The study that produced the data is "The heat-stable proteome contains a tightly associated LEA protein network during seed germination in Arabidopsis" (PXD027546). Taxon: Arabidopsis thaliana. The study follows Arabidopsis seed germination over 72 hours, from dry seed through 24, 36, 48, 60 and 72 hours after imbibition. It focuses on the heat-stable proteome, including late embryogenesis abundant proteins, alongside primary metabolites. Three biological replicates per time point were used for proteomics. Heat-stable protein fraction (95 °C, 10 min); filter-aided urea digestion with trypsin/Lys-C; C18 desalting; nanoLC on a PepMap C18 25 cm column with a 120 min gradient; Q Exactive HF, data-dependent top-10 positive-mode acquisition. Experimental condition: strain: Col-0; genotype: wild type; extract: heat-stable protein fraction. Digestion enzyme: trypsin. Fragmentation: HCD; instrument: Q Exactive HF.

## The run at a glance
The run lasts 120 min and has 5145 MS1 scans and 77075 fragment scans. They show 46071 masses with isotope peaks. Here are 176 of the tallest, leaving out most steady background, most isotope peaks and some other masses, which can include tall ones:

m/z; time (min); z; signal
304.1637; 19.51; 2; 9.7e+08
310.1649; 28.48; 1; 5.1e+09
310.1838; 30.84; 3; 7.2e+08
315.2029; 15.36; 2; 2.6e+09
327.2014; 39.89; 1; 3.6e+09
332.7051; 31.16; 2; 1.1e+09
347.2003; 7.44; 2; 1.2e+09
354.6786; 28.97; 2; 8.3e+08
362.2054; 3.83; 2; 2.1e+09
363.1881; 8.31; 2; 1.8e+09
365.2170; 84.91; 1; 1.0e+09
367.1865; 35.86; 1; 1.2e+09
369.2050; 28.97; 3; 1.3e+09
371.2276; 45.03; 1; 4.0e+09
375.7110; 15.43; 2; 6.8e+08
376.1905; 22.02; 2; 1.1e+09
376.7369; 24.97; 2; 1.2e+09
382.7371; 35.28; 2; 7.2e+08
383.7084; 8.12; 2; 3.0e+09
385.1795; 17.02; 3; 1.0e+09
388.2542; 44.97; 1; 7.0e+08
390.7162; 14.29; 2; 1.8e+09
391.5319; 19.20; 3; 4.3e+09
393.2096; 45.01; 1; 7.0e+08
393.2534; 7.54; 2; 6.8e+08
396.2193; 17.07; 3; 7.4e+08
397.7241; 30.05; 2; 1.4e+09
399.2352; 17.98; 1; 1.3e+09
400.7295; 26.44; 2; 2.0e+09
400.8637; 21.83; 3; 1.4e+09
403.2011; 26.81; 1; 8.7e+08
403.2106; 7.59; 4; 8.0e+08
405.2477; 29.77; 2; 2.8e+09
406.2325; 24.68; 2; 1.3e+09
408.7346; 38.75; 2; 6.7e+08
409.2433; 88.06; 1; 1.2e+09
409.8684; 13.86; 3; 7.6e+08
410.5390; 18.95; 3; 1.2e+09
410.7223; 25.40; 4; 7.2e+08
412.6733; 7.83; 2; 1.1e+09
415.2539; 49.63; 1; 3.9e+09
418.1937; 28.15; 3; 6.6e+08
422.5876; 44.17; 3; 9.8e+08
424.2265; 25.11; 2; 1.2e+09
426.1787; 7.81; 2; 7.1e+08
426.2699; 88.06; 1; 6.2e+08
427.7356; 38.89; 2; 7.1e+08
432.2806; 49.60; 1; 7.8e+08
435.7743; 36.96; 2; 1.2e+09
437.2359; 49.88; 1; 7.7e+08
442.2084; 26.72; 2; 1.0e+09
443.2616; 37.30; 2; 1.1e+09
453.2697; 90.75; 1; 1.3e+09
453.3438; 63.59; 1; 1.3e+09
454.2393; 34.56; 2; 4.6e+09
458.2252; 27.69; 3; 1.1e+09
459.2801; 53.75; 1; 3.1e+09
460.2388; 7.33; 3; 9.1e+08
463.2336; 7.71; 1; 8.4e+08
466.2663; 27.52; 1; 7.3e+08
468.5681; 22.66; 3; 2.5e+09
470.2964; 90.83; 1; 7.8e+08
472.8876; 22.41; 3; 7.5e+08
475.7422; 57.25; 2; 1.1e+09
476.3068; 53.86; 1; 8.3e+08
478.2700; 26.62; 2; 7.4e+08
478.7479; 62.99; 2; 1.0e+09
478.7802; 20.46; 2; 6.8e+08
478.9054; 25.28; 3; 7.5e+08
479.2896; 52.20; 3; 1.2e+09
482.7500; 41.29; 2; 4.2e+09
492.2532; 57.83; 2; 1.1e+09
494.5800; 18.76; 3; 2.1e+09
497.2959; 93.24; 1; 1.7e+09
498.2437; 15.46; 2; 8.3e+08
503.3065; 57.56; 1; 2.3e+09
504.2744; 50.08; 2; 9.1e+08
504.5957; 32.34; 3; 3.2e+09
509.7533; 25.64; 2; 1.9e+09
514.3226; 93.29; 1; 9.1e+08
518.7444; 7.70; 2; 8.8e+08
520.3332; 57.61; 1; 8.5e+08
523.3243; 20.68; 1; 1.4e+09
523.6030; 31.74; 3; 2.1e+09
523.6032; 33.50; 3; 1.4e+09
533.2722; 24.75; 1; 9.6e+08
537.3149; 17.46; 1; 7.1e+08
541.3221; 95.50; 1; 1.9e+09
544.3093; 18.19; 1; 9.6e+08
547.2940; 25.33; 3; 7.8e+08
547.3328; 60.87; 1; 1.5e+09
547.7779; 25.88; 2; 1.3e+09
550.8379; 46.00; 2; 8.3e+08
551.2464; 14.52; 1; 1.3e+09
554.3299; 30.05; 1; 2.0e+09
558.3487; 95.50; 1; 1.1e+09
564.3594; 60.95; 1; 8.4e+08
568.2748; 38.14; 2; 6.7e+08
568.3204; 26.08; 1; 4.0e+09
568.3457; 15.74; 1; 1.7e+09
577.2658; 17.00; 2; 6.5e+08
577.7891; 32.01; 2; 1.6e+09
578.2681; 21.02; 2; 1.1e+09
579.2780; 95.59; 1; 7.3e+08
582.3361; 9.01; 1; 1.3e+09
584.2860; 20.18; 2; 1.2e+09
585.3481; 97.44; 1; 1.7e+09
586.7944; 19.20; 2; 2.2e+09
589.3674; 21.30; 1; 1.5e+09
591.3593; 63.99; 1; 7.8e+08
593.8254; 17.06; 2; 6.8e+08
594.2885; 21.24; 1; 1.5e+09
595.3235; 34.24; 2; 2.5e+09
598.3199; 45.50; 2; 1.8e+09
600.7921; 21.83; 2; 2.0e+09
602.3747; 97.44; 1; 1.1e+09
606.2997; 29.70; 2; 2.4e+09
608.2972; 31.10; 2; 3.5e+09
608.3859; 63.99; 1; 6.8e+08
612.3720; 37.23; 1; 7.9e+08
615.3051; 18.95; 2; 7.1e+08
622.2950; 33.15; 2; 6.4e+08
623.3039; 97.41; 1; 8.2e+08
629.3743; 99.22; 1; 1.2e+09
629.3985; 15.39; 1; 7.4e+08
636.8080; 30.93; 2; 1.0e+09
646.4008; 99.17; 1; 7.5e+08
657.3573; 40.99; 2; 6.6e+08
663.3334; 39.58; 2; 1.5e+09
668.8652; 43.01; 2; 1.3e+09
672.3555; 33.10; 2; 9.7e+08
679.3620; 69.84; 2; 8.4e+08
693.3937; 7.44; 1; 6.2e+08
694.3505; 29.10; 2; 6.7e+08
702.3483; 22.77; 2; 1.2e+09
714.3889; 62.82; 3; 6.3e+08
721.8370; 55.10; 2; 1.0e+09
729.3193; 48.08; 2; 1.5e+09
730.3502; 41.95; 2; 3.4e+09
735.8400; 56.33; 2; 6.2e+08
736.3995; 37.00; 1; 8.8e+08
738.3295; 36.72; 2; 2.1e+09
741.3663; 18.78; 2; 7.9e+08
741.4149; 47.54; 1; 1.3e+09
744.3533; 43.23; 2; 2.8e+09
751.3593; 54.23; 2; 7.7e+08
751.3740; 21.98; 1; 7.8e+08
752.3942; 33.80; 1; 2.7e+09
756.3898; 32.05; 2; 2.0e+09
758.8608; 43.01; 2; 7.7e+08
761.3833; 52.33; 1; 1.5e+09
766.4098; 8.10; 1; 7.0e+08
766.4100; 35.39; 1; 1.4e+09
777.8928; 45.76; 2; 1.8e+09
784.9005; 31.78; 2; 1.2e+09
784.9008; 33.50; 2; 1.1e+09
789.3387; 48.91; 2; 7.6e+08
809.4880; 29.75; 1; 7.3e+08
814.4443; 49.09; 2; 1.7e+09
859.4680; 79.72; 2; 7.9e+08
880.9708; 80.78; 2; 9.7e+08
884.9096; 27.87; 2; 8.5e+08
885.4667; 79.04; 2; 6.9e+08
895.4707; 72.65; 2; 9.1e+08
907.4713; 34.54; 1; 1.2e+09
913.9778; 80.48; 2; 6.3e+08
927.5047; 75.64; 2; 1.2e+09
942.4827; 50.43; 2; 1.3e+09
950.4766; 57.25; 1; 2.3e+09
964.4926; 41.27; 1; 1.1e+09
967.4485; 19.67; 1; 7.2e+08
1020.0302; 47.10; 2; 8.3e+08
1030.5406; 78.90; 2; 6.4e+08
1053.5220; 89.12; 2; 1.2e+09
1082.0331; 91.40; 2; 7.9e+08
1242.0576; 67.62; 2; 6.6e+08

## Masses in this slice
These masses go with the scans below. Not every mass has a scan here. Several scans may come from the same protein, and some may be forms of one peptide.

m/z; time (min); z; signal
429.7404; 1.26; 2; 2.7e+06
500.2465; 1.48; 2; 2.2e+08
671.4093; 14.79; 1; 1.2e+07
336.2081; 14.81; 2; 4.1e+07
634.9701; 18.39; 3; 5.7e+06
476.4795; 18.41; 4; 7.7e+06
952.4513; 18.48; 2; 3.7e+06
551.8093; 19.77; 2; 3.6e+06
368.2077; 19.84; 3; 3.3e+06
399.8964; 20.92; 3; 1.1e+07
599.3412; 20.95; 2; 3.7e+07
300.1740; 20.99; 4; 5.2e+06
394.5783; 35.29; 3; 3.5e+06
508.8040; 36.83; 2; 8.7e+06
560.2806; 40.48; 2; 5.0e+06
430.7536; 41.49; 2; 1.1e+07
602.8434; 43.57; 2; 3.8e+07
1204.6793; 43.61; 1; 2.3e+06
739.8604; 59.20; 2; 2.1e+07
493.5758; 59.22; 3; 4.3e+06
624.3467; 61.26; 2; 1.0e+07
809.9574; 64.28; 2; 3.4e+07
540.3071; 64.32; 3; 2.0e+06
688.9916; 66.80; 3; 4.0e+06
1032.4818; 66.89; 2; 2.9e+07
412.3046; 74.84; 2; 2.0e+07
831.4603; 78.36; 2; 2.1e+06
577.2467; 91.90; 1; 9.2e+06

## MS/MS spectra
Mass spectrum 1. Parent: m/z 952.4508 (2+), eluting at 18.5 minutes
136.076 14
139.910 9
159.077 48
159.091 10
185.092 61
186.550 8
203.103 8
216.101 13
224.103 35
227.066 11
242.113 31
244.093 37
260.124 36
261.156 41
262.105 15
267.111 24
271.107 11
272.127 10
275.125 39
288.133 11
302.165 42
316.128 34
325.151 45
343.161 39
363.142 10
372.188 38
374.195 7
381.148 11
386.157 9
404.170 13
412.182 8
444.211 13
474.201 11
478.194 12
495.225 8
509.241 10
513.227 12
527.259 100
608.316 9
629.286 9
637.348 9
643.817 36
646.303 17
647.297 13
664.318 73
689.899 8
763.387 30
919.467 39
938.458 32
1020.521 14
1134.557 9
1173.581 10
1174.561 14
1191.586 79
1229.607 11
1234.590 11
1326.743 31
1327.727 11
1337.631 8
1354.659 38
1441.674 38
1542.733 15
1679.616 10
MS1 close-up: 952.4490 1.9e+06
What it could be:
1) TGTTTSYGNTGVVHHENK with an M+1 precursor (prob. 0.99)
Source protein: Dehydrin Xero 2 (XERO2, P42758)
What each peak is: 527.26 is y4; 1191.59 is y11; 664.32 is y5; 185.09 is int. TT-H2O; 159.08 is b2; 261.16 is y2; 343.16 is b4-H2O; 275.13 is int. HH; 919.47 is y8; 1354.66 is y12; 1441.67 is y13; 372.19 is y3-H2O; 244.09 is int. EN; 260.12 is b3; 242.11 is b3-H2O; 763.39 is y6; 267.11 is int. HE; 646.30 is y5-H2O; 1542.73 is y14; 1174.56 is y11-NH3; 136.08 is imm. Y; 1020.52 is y9; 444.21 is b5-H2O; 404.17 is int. HHE; 647.30 is y5-NH3; 509.24 is y4-H2O; 1173.58 is y11-H2O; 386.16 is int. HHE-H2O; 1134.56 is y10; 203.10 is int. TT; 1337.63 is y12-NH3; 374.20 is int. VHH

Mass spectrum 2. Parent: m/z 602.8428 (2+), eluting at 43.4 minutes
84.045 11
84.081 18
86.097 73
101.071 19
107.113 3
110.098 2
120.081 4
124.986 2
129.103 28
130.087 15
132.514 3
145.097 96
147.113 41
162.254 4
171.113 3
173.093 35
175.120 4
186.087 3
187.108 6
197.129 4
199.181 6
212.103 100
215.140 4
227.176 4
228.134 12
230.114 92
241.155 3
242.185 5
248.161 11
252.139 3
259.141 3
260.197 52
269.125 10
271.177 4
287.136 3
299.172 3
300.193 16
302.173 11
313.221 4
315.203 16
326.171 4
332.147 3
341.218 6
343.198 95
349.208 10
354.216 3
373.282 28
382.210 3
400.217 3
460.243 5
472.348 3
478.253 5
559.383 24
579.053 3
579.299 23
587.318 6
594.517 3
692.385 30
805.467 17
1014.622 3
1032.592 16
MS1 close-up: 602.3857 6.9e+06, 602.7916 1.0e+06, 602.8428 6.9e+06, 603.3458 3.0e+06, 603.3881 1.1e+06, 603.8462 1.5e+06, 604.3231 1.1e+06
What it could be:
1) TAGGLLLTETTK (prob. 0.99)
Source protein: 20 kDa chaperonin, chloroplastic (CPN20, O65282)
What each peak is: 212.10 is b3-H2O; 145.10 is a2; 230.11 is b3; 86.10 is imm. L/I; 147.11 is y1; 173.09 is b2; 692.39 is y6; 129.10 is y1-H2O; 579.30 is y5; 84.08 is imm. K-NH3; 805.47 is y7; 1032.59 is y10; 130.09 is y1-NH3; 228.13 is int. GGL; 248.16 is y2; 84.05 is imm. E-H2O; 349.21 is y3; 269.13 is b4-H2O; 341.22 is int. GGLL; 199.18 is int. LL-CO; 478.25 is y4; 460.24 is y4-H2O; 227.18 is int. LL; 197.13 is int. LT-H2O; 215.14 is int. LT; 287.14 is b4; 382.21 is b5-H2O; 259.14 is a4; 400.22 is b5; 186.09 is int. AGG; 299.17 is int. AGGL; 171.11 is int. GL; 332.15 is int. TET

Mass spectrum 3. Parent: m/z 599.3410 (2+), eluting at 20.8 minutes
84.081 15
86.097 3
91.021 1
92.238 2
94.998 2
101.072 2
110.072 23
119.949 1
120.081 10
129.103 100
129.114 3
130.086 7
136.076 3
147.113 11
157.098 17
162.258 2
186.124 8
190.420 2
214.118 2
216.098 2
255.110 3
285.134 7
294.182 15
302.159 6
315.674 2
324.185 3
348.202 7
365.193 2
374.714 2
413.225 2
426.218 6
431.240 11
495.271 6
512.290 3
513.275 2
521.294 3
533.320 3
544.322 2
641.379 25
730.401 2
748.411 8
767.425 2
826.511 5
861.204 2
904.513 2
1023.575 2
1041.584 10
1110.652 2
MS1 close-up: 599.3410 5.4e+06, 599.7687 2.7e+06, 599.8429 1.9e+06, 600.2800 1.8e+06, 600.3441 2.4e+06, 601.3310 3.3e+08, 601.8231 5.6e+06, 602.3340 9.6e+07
What it could be:
1) GVGGTGKPLHFK (prob. 0.99)
Source protein: Peptidyl-prolyl cis-trans isomerase CYP18-3 (CYP18-3, P34790)
What each peak is: 129.10 is a2; 641.38 is y5; 110.07 is imm. H; 157.10 is b2; 84.08 is imm. K-NH3; 294.18 is y2; 147.11 is y1; 431.24 is y3; 1041.58 is y10; 120.08 is imm. F; 186.12 is a3; 348.20 is int. PLH; 130.09 is y1-NH3; 285.13 is int. HF; 495.27 is int. PLHF; 521.29 is y10++; 86.10 is imm. L/I; 512.29 is y10-H2O++; 544.32 is y4; 904.51 is b10; 216.10 is int. GGT; 1023.58 is y10-H2O; 214.12 is b3

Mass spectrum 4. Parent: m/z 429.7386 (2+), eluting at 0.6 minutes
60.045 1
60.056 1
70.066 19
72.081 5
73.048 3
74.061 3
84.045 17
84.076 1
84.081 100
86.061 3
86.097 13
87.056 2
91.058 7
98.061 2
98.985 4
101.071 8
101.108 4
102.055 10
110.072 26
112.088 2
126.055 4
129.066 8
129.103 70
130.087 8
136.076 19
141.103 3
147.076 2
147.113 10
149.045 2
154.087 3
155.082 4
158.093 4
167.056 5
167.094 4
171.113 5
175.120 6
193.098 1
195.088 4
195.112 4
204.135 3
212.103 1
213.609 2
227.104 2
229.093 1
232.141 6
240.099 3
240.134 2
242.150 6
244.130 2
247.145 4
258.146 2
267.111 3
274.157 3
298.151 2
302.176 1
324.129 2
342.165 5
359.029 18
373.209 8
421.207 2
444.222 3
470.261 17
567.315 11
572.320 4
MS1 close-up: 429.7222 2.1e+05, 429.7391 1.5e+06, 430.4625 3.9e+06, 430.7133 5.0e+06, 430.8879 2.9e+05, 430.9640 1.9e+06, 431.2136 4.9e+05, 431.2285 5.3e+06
What it could be:
1) KYPPPEK (prob. 0.98)
Source protein: Cell wall protein (APTR-1, Q39005)
What each peak is: 84.08 is imm. K-NH3; 129.10 is y1-H2O; 70.07 is imm. P; 136.08 is imm. Y; 470.26 is y4; 84.05 is imm. E-H2O; 567.32 is y5; 147.11 is y1; 102.06 is imm. E; 373.21 is y3; 130.09 is y1-NH3; 101.11 is a1; 274.16 is b2-H2O; 258.15 is y2-H2O

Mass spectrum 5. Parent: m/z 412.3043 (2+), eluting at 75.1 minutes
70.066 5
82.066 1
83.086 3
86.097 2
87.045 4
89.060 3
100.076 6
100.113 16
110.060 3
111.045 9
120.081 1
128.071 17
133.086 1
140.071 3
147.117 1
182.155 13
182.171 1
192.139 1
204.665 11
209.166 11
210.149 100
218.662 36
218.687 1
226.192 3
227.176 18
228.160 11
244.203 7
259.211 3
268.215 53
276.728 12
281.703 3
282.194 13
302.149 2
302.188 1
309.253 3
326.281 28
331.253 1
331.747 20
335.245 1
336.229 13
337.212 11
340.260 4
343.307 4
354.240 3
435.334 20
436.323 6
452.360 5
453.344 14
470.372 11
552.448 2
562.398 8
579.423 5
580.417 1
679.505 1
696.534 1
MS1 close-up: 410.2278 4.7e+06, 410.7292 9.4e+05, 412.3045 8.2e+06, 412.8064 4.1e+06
What it could be: none found

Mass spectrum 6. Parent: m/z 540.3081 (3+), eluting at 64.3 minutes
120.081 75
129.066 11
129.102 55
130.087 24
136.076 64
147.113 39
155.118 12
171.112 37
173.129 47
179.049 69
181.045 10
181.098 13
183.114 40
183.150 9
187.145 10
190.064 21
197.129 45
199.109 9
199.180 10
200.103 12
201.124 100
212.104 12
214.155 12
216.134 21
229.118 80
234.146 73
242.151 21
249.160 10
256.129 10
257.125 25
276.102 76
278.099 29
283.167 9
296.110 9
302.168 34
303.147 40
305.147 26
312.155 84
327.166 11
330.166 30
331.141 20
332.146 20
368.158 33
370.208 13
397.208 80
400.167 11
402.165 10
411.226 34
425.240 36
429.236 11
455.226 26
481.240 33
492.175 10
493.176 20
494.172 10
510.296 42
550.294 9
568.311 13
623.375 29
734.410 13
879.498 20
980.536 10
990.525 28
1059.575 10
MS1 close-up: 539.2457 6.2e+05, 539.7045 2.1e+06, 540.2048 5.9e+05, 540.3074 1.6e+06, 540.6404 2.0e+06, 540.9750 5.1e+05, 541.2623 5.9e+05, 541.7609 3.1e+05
What it could be:
1) IDITVPTGAQIIYSK (prob. 0.95)
Source protein: 20 kDa chaperonin, chloroplastic (CPN20, O65282)
What each peak is: 201.12 is a2; 312.16 is int. DIT-H2O; 229.12 is b2; 397.21 is y3; 234.15 is y2; 136.08 is imm. Y; 129.10 is y1-H2O; 510.30 is y4; 147.11 is y1; 425.24 is b4-H2O; 330.17 is int. DIT; 623.38 is y5; 455.23 is int. PTGAQ; 257.13 is int. GAQ; 130.09 is y1-NH3; 216.13 is y2-H2O; 879.50 is y8; 734.41 is y6-NH3; 370.21 is int. GAQI; 568.31 is int. PTGAQI; 429.24 is int. DITV; 327.17 is int. PTGA; 1059.58 is y10-H2O; 256.13 is int. PTG; 980.54 is y9; 199.11 is y3++

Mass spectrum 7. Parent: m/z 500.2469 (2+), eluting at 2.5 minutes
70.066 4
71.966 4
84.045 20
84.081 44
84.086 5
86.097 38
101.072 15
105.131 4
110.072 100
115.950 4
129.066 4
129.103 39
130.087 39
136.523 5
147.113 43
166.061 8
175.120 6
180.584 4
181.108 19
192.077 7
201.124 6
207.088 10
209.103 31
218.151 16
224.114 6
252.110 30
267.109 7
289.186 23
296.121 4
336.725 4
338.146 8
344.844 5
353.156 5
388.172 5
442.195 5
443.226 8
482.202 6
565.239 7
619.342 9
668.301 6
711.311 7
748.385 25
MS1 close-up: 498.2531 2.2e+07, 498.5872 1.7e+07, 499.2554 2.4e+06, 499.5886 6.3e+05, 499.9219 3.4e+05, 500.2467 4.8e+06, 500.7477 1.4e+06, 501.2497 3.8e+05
What it could be: none found

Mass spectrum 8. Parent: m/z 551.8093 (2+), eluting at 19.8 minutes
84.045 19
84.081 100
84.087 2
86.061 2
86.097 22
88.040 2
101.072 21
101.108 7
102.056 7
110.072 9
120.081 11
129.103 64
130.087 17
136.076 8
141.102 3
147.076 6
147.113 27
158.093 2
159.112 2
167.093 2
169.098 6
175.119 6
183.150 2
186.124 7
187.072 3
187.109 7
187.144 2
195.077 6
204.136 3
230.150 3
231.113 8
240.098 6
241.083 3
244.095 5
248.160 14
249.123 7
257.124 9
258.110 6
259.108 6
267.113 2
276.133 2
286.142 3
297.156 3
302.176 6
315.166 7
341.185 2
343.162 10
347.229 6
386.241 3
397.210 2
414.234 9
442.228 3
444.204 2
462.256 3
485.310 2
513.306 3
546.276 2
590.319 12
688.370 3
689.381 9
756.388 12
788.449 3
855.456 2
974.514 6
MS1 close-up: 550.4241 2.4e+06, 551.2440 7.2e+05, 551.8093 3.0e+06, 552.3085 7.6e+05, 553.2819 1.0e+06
What it could be:
1) KGEVVGADVTK (prob. 0.99)
Source protein: Thioredoxin O1, mitochondrial (At2g35010, O64764)
What each peak is: 84.08 is imm. K-NH3; 129.10 is y1-H2O; 147.11 is y1; 84.05 is imm. E-H2O; 130.09 is y1-NH3; 248.16 is y2; 756.39 is b8; 590.32 is y6; 343.16 is int. VGAD; 689.38 is y7; 414.23 is b4; 102.06 is imm. E; 101.11 is a1; 186.12 is b2; 315.17 is b3; 169.10 is b2-NH3; 974.51 is y10; 347.23 is y3; 286.14 is int. GEV; 297.16 is b3-H2O; 230.15 is y2-H2O; 386.24 is a4; 788.45 is y8; 462.26 is y4; 513.31 is b5; 88.04 is imm. D; 855.46 is b9; 485.31 is a5; 397.21 is b4-NH3

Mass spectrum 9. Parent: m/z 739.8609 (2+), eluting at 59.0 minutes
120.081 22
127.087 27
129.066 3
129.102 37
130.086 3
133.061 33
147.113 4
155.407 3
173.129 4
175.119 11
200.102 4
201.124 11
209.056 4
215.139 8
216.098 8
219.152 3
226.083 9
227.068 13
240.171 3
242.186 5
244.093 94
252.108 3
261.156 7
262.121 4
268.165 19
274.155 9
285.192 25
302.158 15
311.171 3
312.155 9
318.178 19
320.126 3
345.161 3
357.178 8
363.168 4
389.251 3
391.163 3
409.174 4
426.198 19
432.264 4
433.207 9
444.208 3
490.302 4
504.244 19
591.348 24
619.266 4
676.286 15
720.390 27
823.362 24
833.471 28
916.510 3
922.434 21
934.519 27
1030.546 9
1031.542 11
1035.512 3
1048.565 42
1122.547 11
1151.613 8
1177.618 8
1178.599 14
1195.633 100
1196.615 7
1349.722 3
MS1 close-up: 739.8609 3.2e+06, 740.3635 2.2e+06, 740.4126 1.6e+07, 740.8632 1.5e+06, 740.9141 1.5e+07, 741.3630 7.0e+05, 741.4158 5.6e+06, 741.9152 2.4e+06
What it could be:
1) DQISIVFGDADGNK (prob. 0.99)
Source protein: Embryo-specific protein ATS3 (ATS3, Q9LYP6)
What each peak is: 244.09 is b2; 129.10 is y1-H2O; 823.36 is y8; 120.08 is imm. F; 922.43 is y9; 318.18 is y3; 426.20 is b4-H2O; 504.24 is y5; 676.29 is y7; 227.07 is b2-NH3; 1122.55 is y11; 433.21 is y4; 226.08 is b2-H2O; 216.10 is a2; 357.18 is b3; 261.16 is y2; 147.11 is y1; 619.27 is y6; 130.09 is y1-NH3; 1035.51 is y10; 320.13 is int. FGD; 391.16 is int. FGDA; 444.21 is b4

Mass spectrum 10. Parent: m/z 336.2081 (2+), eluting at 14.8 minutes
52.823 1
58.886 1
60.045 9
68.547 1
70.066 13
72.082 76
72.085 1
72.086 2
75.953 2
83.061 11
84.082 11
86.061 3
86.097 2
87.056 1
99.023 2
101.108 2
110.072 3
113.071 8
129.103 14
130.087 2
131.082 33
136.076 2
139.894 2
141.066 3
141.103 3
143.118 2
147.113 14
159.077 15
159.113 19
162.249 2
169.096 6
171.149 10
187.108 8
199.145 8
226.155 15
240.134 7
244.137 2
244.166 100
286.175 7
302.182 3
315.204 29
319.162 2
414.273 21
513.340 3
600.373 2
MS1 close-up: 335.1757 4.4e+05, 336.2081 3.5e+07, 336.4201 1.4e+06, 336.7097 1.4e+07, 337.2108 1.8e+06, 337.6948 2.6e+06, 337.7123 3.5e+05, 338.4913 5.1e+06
What it could be:
1) ASVVAPK (prob. 0.99)
Source protein: 20 kDa chaperonin, chloroplastic (CPN20, O65282)
What each peak is: 244.17 is y2; 72.08 is imm. V; 131.08 is a2; 315.20 is y3; 414.27 is y4; 159.11 is int. SV-CO; 159.08 is b2; 226.16 is y2-H2O; 129.10 is y1-H2O; 147.11 is y1; 70.07 is imm. P; 84.08 is imm. K-NH3; 171.15 is int. VV-CO; 60.05 is imm. S; 187.11 is int. SV; 199.15 is int. VV; 286.18 is int. SVV; 240.13 is b3-H2O; 169.10 is int. AP; 513.34 is y5; 141.10 is int. AP-CO; 141.07 is b2-H2O; 130.09 is y1-NH3; 600.37 is y6; 101.11 is imm. K

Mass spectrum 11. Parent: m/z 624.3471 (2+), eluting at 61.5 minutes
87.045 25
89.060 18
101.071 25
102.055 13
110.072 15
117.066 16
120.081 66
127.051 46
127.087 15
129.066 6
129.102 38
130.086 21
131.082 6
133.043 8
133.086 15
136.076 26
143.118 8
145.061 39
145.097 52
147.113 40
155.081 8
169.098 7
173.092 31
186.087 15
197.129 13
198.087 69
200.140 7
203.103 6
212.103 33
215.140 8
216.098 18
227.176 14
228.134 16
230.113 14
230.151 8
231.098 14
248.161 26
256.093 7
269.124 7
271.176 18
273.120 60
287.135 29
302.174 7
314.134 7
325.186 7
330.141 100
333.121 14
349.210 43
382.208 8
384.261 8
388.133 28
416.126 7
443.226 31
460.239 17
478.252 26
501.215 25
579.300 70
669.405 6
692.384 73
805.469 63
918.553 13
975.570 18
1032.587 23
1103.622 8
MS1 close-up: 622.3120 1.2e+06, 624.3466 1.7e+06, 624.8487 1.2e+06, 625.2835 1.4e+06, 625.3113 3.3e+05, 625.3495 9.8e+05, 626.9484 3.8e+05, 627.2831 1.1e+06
Against scan 2, the neutral mass is about 43.01 Da heavier. Shared peaks include scan 2's y1, y2, y3, y4, y5, y6, y7 and y10. Moved by the same mass: scan 2's b2 to 216.10, b3 to 273.12, b4 to 330.14, b5 to 443.23.
What it could be:
1) [Carbamyl]-TAGGLLLTETTK (prob. 0.90)
Source protein: 20 kDa chaperonin, chloroplastic (CPN20, O65282)
What each peak is: 330.14 is b4; 692.38 is y6; 579.30 is y5; 198.09 is b2-H2O; 805.47 is y7; 273.12 is b3; 349.21 is y3; 147.11 is y1; 145.06 is b1; 129.10 is y1-H2O; 443.23 is b5; 478.25 is y4; 248.16 is y2; 101.07 is int. AG-CO; 1032.59 is y10; 130.09 is y1-NH3; 216.10 is b2; 975.57 is y9; 460.24 is y4-H2O; 117.07 is a1; 228.13 is int. GGL; 186.09 is int. AGG; 227.18 is int. LL; 231.10 is int. TE; 197.13 is int. LT-H2O; 918.55 is y8; 102.06 is imm. E; 230.15 is y2-H2O; 215.14 is int. LT; 129.07 is int. AG; 203.10 is int. TT

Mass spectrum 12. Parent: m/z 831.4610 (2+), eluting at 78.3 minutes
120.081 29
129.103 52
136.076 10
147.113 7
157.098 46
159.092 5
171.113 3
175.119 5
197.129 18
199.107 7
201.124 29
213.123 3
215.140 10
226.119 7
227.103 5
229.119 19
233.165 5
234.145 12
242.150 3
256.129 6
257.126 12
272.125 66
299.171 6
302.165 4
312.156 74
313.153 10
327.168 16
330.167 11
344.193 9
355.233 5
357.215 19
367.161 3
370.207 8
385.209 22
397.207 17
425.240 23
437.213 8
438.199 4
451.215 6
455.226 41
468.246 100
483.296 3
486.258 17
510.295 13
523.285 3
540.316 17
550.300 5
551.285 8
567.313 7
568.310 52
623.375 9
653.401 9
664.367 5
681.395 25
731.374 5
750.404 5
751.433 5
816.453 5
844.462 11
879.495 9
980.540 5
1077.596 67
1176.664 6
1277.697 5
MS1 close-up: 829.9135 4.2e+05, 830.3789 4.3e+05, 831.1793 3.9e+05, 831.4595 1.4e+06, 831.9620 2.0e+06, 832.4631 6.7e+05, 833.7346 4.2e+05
Relative to scan 6, this peptide measures about 43.00 Da heavier. The peaks in common include scan 6's y1, y2, y3, y4, y5, y8 and y9. Shifted by that mass: that scan's b2 to 272.13.
What it could be:
1) [Carbamyl]-IDITVPTGAQIIYSK (prob. 0.90)
Source protein: 20 kDa chaperonin, chloroplastic (CPN20, O65282)
What each peak is: 468.25 is b4-H2O; 312.16 is int. DIT-H2O; 1077.60 is y10; 272.13 is b2; 129.10 is a1; 568.31 is int. PTGAQI; 157.10 is b1; 455.23 is int. PTGAQ; 201.12 is int. TV; 385.21 is b3; 229.12 is int. DI; 357.22 is a3; 197.13 is int. VP; 397.21 is y3; 486.26 is b4; 327.17 is int. PTGA; 510.30 is y4; 234.15 is y2; 257.13 is int. GAQ; 330.17 is int. DIT; 136.08 is imm. Y; 215.14 is int. IT; 879.50 is y8; 623.38 is y5; 370.21 is int. GAQI; 147.11 is y1; 199.11 is int. PT; 567.31 is b5-H2O; 1176.66 is y11; 256.13 is int. PTG; 664.37 is b6-H2O; 751.43 is y6; 355.23 is int. QII; 980.54 is y9; 242.15 is int. QI; 171.11 is int. PT-CO

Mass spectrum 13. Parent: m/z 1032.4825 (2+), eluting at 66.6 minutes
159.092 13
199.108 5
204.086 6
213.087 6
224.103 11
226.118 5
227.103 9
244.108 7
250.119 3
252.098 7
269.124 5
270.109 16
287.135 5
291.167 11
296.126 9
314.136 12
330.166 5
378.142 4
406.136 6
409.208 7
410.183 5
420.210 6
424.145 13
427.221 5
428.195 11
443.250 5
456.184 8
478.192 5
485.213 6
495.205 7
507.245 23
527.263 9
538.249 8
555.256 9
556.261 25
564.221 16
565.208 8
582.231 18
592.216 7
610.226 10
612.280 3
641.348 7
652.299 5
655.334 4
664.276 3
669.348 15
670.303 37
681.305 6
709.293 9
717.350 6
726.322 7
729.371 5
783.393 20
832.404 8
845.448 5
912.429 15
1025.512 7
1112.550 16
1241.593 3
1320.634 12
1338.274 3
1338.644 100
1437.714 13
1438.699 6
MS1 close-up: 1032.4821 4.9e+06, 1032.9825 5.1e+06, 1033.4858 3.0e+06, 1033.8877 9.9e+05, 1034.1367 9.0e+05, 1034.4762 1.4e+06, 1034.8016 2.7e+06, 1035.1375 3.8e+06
What it could be:
1) NGPDGWVPESIEIYSEGSK (prob. 0.99)
Source protein: Embryo-specific protein ATS3 (ATS3, Q9LYP6)
What each peak is: 1338.64 is y12; 670.30 is y6; 556.26 is int. PESIE; 507.25 is y5; 783.39 is y7; 270.11 is int. GPD; 1112.55 is y10; 912.43 is y8; 669.35 is int. PESIEI; 1437.71 is y13; 424.15 is b5-NH3; 159.09 is imm. W; 314.14 is int. PES; 1320.63 is y12-H2O; 291.17 is y3; 610.23 is b6-NH3; 227.10 is int. PE; 296.13 is int. PES-H2O; 555.26 is int. PDGWV; 709.29 is b7-NH3; 832.40 is y15-NH3++; 726.32 is b7; 1025.51 is y9; 244.11 is int. GW; 252.10 is b3-NH3; 213.09 is int. PD; 420.21 is y4; 269.12 is b3; 330.17 is int. ESI; 652.30 is y6-H2O; 427.22 is int. PESI; 199.11 is int. PE-CO; 443.25 is int. SIEI; 1241.59 is y11

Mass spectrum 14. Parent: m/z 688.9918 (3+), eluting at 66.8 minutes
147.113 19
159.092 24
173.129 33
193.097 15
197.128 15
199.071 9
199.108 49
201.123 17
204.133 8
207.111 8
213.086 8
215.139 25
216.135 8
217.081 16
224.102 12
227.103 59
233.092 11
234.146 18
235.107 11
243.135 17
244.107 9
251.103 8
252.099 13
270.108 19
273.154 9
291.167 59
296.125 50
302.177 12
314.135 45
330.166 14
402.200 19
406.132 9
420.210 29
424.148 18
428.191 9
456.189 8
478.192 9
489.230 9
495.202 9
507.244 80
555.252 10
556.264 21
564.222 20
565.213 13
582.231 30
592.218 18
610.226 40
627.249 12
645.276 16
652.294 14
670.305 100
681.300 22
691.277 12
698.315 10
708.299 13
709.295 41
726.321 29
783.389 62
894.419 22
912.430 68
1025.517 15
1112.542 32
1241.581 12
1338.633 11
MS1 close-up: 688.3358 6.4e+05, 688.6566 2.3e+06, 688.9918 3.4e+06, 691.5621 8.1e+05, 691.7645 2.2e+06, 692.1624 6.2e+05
What it could be:
1) NGPDGWVPESIEIYSEGSK with an M+1 precursor (prob. 0.99)
Source protein: Embryo-specific protein ATS3 (ATS3, Q9LYP6)
What each peak is: 670.31 is y6; 507.24 is y5; 912.43 is y8; 783.39 is y7; 227.10 is int. PE; 291.17 is y3; 296.13 is int. PES-H2O; 199.11 is int. PE-CO; 314.14 is int. PES; 709.30 is b7-NH3; 610.23 is b6-NH3; 173.13 is int. SI-CO; 1112.54 is y10; 420.21 is y4; 726.32 is b7; 215.14 is int. IE-CO; 159.09 is imm. W; 894.42 is y8-H2O; 556.26 is int. PESIE; 147.11 is y1; 402.20 is y4-H2O; 270.11 is int. GPD; 234.15 is y2; 424.15 is b5-NH3; 243.14 is int. IE; 201.12 is int. SI; 217.08 is int. ES; 1025.52 is y9; 197.13 is int. VP; 330.17 is int. ESI; 652.29 is y6-H2O; 252.10 is b3-NH3; 627.25 is b6; 1241.58 is y11; 1338.63 is y12; 233.09 is int. YS-H2O; 489.23 is y5-H2O; 273.15 is y3-H2O; 244.11 is int. GW; 199.07 is int. ES-H2O; 213.09 is int. PD; 216.14 is y2-H2O; 456.19 is int. PDGW; 251.10 is int. YS

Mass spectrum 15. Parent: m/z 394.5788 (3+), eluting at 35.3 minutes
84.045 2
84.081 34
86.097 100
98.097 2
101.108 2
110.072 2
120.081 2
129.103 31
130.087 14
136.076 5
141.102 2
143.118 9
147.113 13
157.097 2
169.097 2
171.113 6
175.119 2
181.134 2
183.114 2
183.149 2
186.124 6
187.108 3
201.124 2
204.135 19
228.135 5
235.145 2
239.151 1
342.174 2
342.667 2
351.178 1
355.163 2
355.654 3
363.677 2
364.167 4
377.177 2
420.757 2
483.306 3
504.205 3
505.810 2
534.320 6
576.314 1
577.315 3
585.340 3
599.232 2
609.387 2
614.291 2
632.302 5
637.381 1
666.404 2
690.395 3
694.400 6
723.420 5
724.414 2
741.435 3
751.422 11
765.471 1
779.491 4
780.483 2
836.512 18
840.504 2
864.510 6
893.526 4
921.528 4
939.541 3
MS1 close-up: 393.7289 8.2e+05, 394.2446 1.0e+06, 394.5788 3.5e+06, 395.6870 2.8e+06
What it could be:
1) LGGLVRGPGGLGK with an M+1 precursor (prob. 0.99)
Source protein: Embryo-specific protein ATS3 (ATS3, Q9LYP6)
What each peak is: 86.10 is imm. L/I; 84.08 is imm. K-NH3; 129.10 is y1-H2O; 204.14 is y2; 836.51 is a10; 130.09 is y1-NH3; 147.11 is y1; 143.12 is a2; 534.32 is y12++; 186.12 is y2-H2O; 864.51 is b10; 171.11 is b2; 228.14 is b3; 187.11 is y2-NH3; 585.34 is y7; 741.44 is y8; 724.41 is y8-NH3; 840.50 is y9; 101.11 is imm. K; 420.76 is y9++; 505.81 is y11++

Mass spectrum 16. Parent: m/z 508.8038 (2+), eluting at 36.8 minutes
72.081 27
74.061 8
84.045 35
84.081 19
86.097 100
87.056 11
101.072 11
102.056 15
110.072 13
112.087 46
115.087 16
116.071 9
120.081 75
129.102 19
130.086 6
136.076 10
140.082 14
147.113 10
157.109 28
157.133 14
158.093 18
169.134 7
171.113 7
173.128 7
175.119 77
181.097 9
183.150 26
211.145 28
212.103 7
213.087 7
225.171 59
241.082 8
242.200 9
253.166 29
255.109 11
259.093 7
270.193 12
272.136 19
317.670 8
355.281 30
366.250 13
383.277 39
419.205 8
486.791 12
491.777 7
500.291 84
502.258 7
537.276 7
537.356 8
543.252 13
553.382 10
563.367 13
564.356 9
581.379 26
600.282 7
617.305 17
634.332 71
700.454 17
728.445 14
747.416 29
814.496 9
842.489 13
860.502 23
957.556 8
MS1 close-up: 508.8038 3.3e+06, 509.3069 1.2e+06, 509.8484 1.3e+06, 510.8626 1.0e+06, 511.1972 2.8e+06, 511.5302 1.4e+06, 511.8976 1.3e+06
What it could be:
1) RLIPTFNR (prob. 0.99)
Source protein: 10 kDa chaperonin, mitochondrial (CPN10, P34893)
What each peak is: 86.10 is imm. L/I; 500.29 is parent-NH3++; 175.12 is y1; 120.08 is imm. F; 634.33 is y5; 112.09 is imm. R-NH3; 383.28 is b3; 355.28 is a3; 253.17 is b2-NH3; 747.42 is y6; 157.11 is y1-H2O; 211.15 is int. IP; 183.15 is int. IP-CO; 581.38 is b5; 860.50 is y7; 272.14 is y2-NH3; 158.09 is y1-NH3; 700.45 is a6; 617.31 is y5-NH3; 728.45 is b6; 842.49 is b7; 366.25 is b3-NH3; 563.37 is b5-H2O; 270.19 is b2; 87.06 is imm. N; 553.38 is a5; 242.20 is a2; 564.36 is b5-NH3; 814.50 is a7; 317.67 is y5++; 74.06 is imm. T; 419.21 is y3-NH3; 537.28 is y4

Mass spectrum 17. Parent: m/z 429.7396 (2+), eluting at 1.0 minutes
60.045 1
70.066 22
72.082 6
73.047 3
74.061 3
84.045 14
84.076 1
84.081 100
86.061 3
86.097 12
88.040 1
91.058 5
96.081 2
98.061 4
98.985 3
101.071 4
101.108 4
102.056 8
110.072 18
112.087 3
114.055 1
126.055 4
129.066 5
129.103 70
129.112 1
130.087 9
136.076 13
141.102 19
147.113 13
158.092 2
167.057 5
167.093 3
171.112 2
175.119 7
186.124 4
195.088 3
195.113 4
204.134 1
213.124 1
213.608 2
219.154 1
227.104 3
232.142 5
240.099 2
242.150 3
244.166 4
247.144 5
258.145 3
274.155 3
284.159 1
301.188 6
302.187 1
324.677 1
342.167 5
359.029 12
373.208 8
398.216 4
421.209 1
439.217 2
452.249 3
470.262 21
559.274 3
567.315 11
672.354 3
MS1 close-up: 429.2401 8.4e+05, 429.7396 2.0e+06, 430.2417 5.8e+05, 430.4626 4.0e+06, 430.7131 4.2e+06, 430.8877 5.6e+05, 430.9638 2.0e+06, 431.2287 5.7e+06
The same precursor as scan 4 and at about the same time. Shared peaks include that scan's y1, y3, y4 and y5.
What it could be:
1) KYPPPEK (prob. 0.95)
Source protein: Cell wall protein (APTR-1, Q39005)
What each peak is: 84.08 is imm. K-NH3; 129.10 is y1-H2O; 70.07 is imm. P; 470.26 is y4; 84.05 is imm. E-H2O; 136.08 is imm. Y; 147.11 is y1; 567.32 is y5; 130.09 is y1-NH3; 102.06 is imm. E; 373.21 is y3; 101.11 is a1; 274.16 is b2-H2O; 452.25 is y4-H2O; 258.15 is y2-H2O; 421.21 is int. PPPE; 284.16 is y5++

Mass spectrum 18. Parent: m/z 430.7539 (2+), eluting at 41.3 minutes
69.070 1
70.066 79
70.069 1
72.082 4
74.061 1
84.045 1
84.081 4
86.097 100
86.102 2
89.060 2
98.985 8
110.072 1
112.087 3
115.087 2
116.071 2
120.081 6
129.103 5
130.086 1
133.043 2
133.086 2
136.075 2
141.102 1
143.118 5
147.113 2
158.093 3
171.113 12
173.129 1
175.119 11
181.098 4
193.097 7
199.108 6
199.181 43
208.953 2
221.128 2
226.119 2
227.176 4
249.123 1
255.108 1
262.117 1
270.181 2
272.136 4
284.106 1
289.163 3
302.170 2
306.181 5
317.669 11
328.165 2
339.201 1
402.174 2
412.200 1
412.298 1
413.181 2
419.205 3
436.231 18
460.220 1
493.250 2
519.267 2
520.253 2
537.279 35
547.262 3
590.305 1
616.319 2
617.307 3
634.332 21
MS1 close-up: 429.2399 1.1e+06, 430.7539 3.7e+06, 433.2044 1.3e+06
Against scan 16, this peptide measures about 156.10 Da lighter. The peaks in common include scan 16's y1, y4, y5 and y5++. Moved by the same mass: scan 16's b3 to 227.18 (b2 here).
What it could be:
1) LIPTFNR (prob. 0.98)
Source protein: 10 kDa chaperonin, mitochondrial (CPN10, P34893)
What each peak is: 86.10 is imm. L/I; 70.07 is imm. P; 199.18 is a2; 537.28 is y4; 634.33 is y5; 436.23 is y3; 171.11 is int. PT-CO; 175.12 is y1; 317.67 is y5++; 120.08 is imm. F; 199.11 is int. PT; 272.14 is y2-NH3; 227.18 is b2; 181.10 is int. PT-H2O; 419.21 is y3-NH3; 289.16 is y2; 617.31 is y5-NH3; 158.09 is y1-NH3; 112.09 is imm. R-NH3; 519.27 is y4-H2O; 520.25 is y4-NH3; 221.13 is int. TF-CO; 616.32 is y5-H2O; 249.12 is int. TF; 460.22 is int. PTFN; 74.06 is imm. T; 262.12 is int. FN

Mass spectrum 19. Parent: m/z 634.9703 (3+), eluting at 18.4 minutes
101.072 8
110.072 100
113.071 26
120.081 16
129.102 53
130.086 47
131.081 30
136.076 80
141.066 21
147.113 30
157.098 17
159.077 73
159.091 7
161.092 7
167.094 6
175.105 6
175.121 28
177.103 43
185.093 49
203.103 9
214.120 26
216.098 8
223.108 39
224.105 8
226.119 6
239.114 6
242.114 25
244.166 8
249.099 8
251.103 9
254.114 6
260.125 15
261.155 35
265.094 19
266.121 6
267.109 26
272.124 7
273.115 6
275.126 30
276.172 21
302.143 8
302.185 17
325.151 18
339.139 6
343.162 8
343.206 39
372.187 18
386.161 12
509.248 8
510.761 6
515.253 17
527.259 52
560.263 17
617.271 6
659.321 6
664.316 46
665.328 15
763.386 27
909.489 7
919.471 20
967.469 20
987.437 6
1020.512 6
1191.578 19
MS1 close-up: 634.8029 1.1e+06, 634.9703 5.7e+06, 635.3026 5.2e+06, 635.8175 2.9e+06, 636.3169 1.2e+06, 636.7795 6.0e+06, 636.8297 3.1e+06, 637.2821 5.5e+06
What it could be:
1) TGTTTSYGNTGVVHHENK (prob. 0.99)
Source protein: Dehydrin Xero 2 (XERO2, P42758)
What each peak is: 110.07 is imm. H; 136.08 is imm. Y; 159.08 is b2; 129.10 is y1-H2O; 527.26 is y4; 185.09 is int. TT-H2O; 130.09 is y1-NH3; 664.32 is y5; 223.11 is int. SY-CO; 261.16 is y2; 147.11 is y1; 131.08 is y2++; 275.13 is int. HH; 763.39 is y6; 267.11 is int. HE; 242.11 is b3-H2O; 141.07 is b2-H2O; 919.47 is y8; 1191.58 is y11; 372.19 is y3-H2O; 157.10 is int. GV; 260.13 is b3; 203.10 is int. TT; 251.10 is int. SY; 343.16 is b4-H2O; 509.25 is y4-H2O; 216.10 is int. NT; 249.10 is int. HE-H2O; 510.76 is y9++; 239.11 is int. HE-CO; 1020.51 is y9

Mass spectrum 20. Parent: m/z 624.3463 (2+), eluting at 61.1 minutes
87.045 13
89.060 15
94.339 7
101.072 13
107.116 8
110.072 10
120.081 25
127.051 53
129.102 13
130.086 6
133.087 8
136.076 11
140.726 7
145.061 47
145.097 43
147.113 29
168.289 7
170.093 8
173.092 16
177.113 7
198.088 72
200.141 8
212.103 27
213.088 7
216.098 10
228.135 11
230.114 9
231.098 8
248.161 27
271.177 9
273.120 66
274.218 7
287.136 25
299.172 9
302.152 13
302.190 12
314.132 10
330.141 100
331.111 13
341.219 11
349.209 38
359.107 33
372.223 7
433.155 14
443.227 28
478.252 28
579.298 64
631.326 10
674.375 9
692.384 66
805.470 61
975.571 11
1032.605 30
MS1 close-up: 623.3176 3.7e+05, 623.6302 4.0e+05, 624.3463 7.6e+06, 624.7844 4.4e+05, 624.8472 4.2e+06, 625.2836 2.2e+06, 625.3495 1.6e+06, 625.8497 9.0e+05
The same precursor as scan 11 and at about the same time. Shared peaks include that scan's y1, y2, y3, y4, y5, y6, y7 and y9.
What it could be:
1) [Carbamyl]-TAGGLLLTETTK (prob. 0.90)
Source protein: 20 kDa chaperonin, chloroplastic (CPN20, O65282)
What each peak is: 330.14 is b4; 198.09 is b2-H2O; 273.12 is b3; 692.38 is y6; 579.30 is y5; 805.47 is y7; 145.06 is b1; 349.21 is y3; 147.11 is y1; 478.25 is y4; 443.23 is b5; 248.16 is y2; 129.10 is y1-H2O; 975.57 is y9; 228.14 is int. GGL; 341.22 is int. GGLL; 216.10 is b2; 299.17 is int. AGGL; 674.38 is y6-H2O; 231.10 is int. TE; 213.09 is int. TE-H2O; 130.09 is y1-NH3

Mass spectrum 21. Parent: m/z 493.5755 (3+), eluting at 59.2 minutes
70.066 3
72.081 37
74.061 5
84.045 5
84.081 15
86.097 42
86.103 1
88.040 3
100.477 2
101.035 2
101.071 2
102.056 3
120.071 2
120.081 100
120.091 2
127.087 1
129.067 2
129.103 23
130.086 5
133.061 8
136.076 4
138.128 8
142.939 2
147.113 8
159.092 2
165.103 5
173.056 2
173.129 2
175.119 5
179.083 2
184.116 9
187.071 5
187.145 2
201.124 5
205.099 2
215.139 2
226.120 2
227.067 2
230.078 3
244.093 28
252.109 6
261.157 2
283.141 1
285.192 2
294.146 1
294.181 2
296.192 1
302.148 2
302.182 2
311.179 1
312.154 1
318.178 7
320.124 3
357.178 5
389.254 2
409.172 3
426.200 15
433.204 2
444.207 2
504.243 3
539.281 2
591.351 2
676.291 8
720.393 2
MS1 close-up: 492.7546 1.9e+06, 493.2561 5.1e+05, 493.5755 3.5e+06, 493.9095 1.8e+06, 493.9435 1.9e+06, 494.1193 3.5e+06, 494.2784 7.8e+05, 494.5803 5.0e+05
Same neutral mass as scan 9, at another charge and at about the same time. Shared peaks include scan 9's b3, b4, y1, y2, y3, y4, y5 and y7.
What it could be:
1) DQISIVFGDADGNK (prob. 0.99)
Source protein: Embryo-specific protein ATS3 (ATS3, Q9LYP6)
What each peak is: 120.08 is imm. F; 86.10 is imm. L/I; 72.08 is imm. V; 244.09 is b2; 129.10 is y1-H2O; 426.20 is b4-H2O; 84.08 is imm. K-NH3; 676.29 is y7; 147.11 is y1; 318.18 is y3; 130.09 is y1-NH3; 84.05 is imm. Q-NH3; 357.18 is b3; 187.07 is int. DA; 201.12 is int. IS; 74.06 is y1++; 320.12 is int. FGD; 88.04 is a1; 504.24 is y5; 433.20 is y4; 444.21 is b4; 261.16 is y2; 539.28 is b5-H2O; 227.07 is b2-NH3; 173.13 is int. IS-CO; 101.07 is imm. Q; 173.06 is int. GD; 205.10 is int. FG

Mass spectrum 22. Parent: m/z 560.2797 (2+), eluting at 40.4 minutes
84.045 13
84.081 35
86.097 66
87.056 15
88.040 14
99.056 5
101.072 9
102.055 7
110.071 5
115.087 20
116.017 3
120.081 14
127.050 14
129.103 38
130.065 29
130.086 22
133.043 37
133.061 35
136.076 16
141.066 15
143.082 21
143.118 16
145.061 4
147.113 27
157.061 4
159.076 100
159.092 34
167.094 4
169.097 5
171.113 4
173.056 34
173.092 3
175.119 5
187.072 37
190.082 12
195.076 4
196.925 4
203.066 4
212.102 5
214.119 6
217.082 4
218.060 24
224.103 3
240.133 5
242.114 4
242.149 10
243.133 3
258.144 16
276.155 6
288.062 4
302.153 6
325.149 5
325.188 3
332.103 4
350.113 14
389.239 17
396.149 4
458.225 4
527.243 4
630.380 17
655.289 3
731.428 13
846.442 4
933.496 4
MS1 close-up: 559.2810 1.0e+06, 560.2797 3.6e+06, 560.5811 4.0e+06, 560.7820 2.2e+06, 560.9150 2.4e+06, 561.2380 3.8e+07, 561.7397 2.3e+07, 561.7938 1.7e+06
What it could be:
1) DASDTAGLLEK (prob. 0.90)
Source protein: Ran-binding protein 1 homolog b (RANBP1B, Q8RWG8)
What each peak is: 159.08 is a2; 86.10 is imm. L/I; 129.10 is y1-H2O; 187.07 is b2; 84.08 is imm. K-NH3; 147.11 is y1; 130.09 is y1-NH3; 630.38 is y6; 389.24 is y3; 258.14 is y2-H2O; 88.04 is a1; 84.05 is imm. E-H2O; 731.43 is y7; 242.15 is int. AGL; 102.06 is imm. E; 276.16 is y2; 933.50 is y9; 846.44 is y8

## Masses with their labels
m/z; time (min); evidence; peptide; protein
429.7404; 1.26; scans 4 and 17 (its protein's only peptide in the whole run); KYPPPEK; APTR-1 (rests on one peptide)
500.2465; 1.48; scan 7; unlabelled; -
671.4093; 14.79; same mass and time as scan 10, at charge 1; ASVVAPK; CPN20
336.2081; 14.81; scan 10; ASVVAPK; CPN20
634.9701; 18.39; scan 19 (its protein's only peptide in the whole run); TGTTTSYGNTGVVHHENK; XERO2 (rests on one peptide)
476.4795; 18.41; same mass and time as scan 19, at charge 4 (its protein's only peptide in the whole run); TGTTTSYGNTGVVHHENK; XERO2 (rests on one peptide)
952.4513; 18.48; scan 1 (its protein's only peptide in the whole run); TGTTTSYGNTGVVHHENK with an M+1 precursor; XERO2 (rests on one peptide)
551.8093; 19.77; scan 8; KGEVVGADVTK; At2g35010
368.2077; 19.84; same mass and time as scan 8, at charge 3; KGEVVGADVTK; At2g35010
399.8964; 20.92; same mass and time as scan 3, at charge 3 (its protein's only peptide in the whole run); GVGGTGKPLHFK; CYP18-3 (rests on one peptide)
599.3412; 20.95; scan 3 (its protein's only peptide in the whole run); GVGGTGKPLHFK; CYP18-3 (rests on one peptide)
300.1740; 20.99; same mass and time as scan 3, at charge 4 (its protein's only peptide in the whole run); GVGGTGKPLHFK; CYP18-3 (rests on one peptide)
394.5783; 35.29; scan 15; LGGLVRGPGGLGK with an M+1 precursor; ATS3
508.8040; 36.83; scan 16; RLIPTFNR; CPN10
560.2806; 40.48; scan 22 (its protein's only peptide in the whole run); DASDTAGLLEK; RANBP1B (rests on one peptide)
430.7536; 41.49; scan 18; LIPTFNR; CPN10
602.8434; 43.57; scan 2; TAGGLLLTETTK; CPN20
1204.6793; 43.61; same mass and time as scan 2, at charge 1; TAGGLLLTETTK; CPN20
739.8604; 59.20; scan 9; DQISIVFGDADGNK; ATS3
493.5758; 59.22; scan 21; DQISIVFGDADGNK; ATS3
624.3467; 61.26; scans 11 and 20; [Carbamyl]-TAGGLLLTETTK; CPN20
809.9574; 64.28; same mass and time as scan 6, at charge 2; IDITVPTGAQIIYSK; CPN20
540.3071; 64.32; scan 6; IDITVPTGAQIIYSK; CPN20
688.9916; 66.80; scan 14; NGPDGWVPESIEIYSEGSK with an M+1 precursor; ATS3
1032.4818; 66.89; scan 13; NGPDGWVPESIEIYSEGSK; ATS3
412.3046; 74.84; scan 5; unlabelled; -
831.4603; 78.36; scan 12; [Carbamyl]-IDITVPTGAQIIYSK; CPN20
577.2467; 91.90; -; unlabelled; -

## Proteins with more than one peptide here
- Scans 2, 6, 10, 11, 12 and 20: 3 peptides of 20 kDa chaperonin, chloroplastic (CPN20, O65282). These scans cover residues 52-58, 113-127 and 178-189 of its 253 residues.
- Scans 9, 13, 14, 15 and 21: 3 peptides of Embryo-specific protein ATS3 (ATS3, Q9LYP6). These scans cover residues 52-65, 71-83 and 108-126 of its 213 residues.
- Scans 16 and 18: 2 peptides of 10 kDa chaperonin, mitochondrial (CPN10, P34893). These scans cover residues 4-11 of its 98 residues.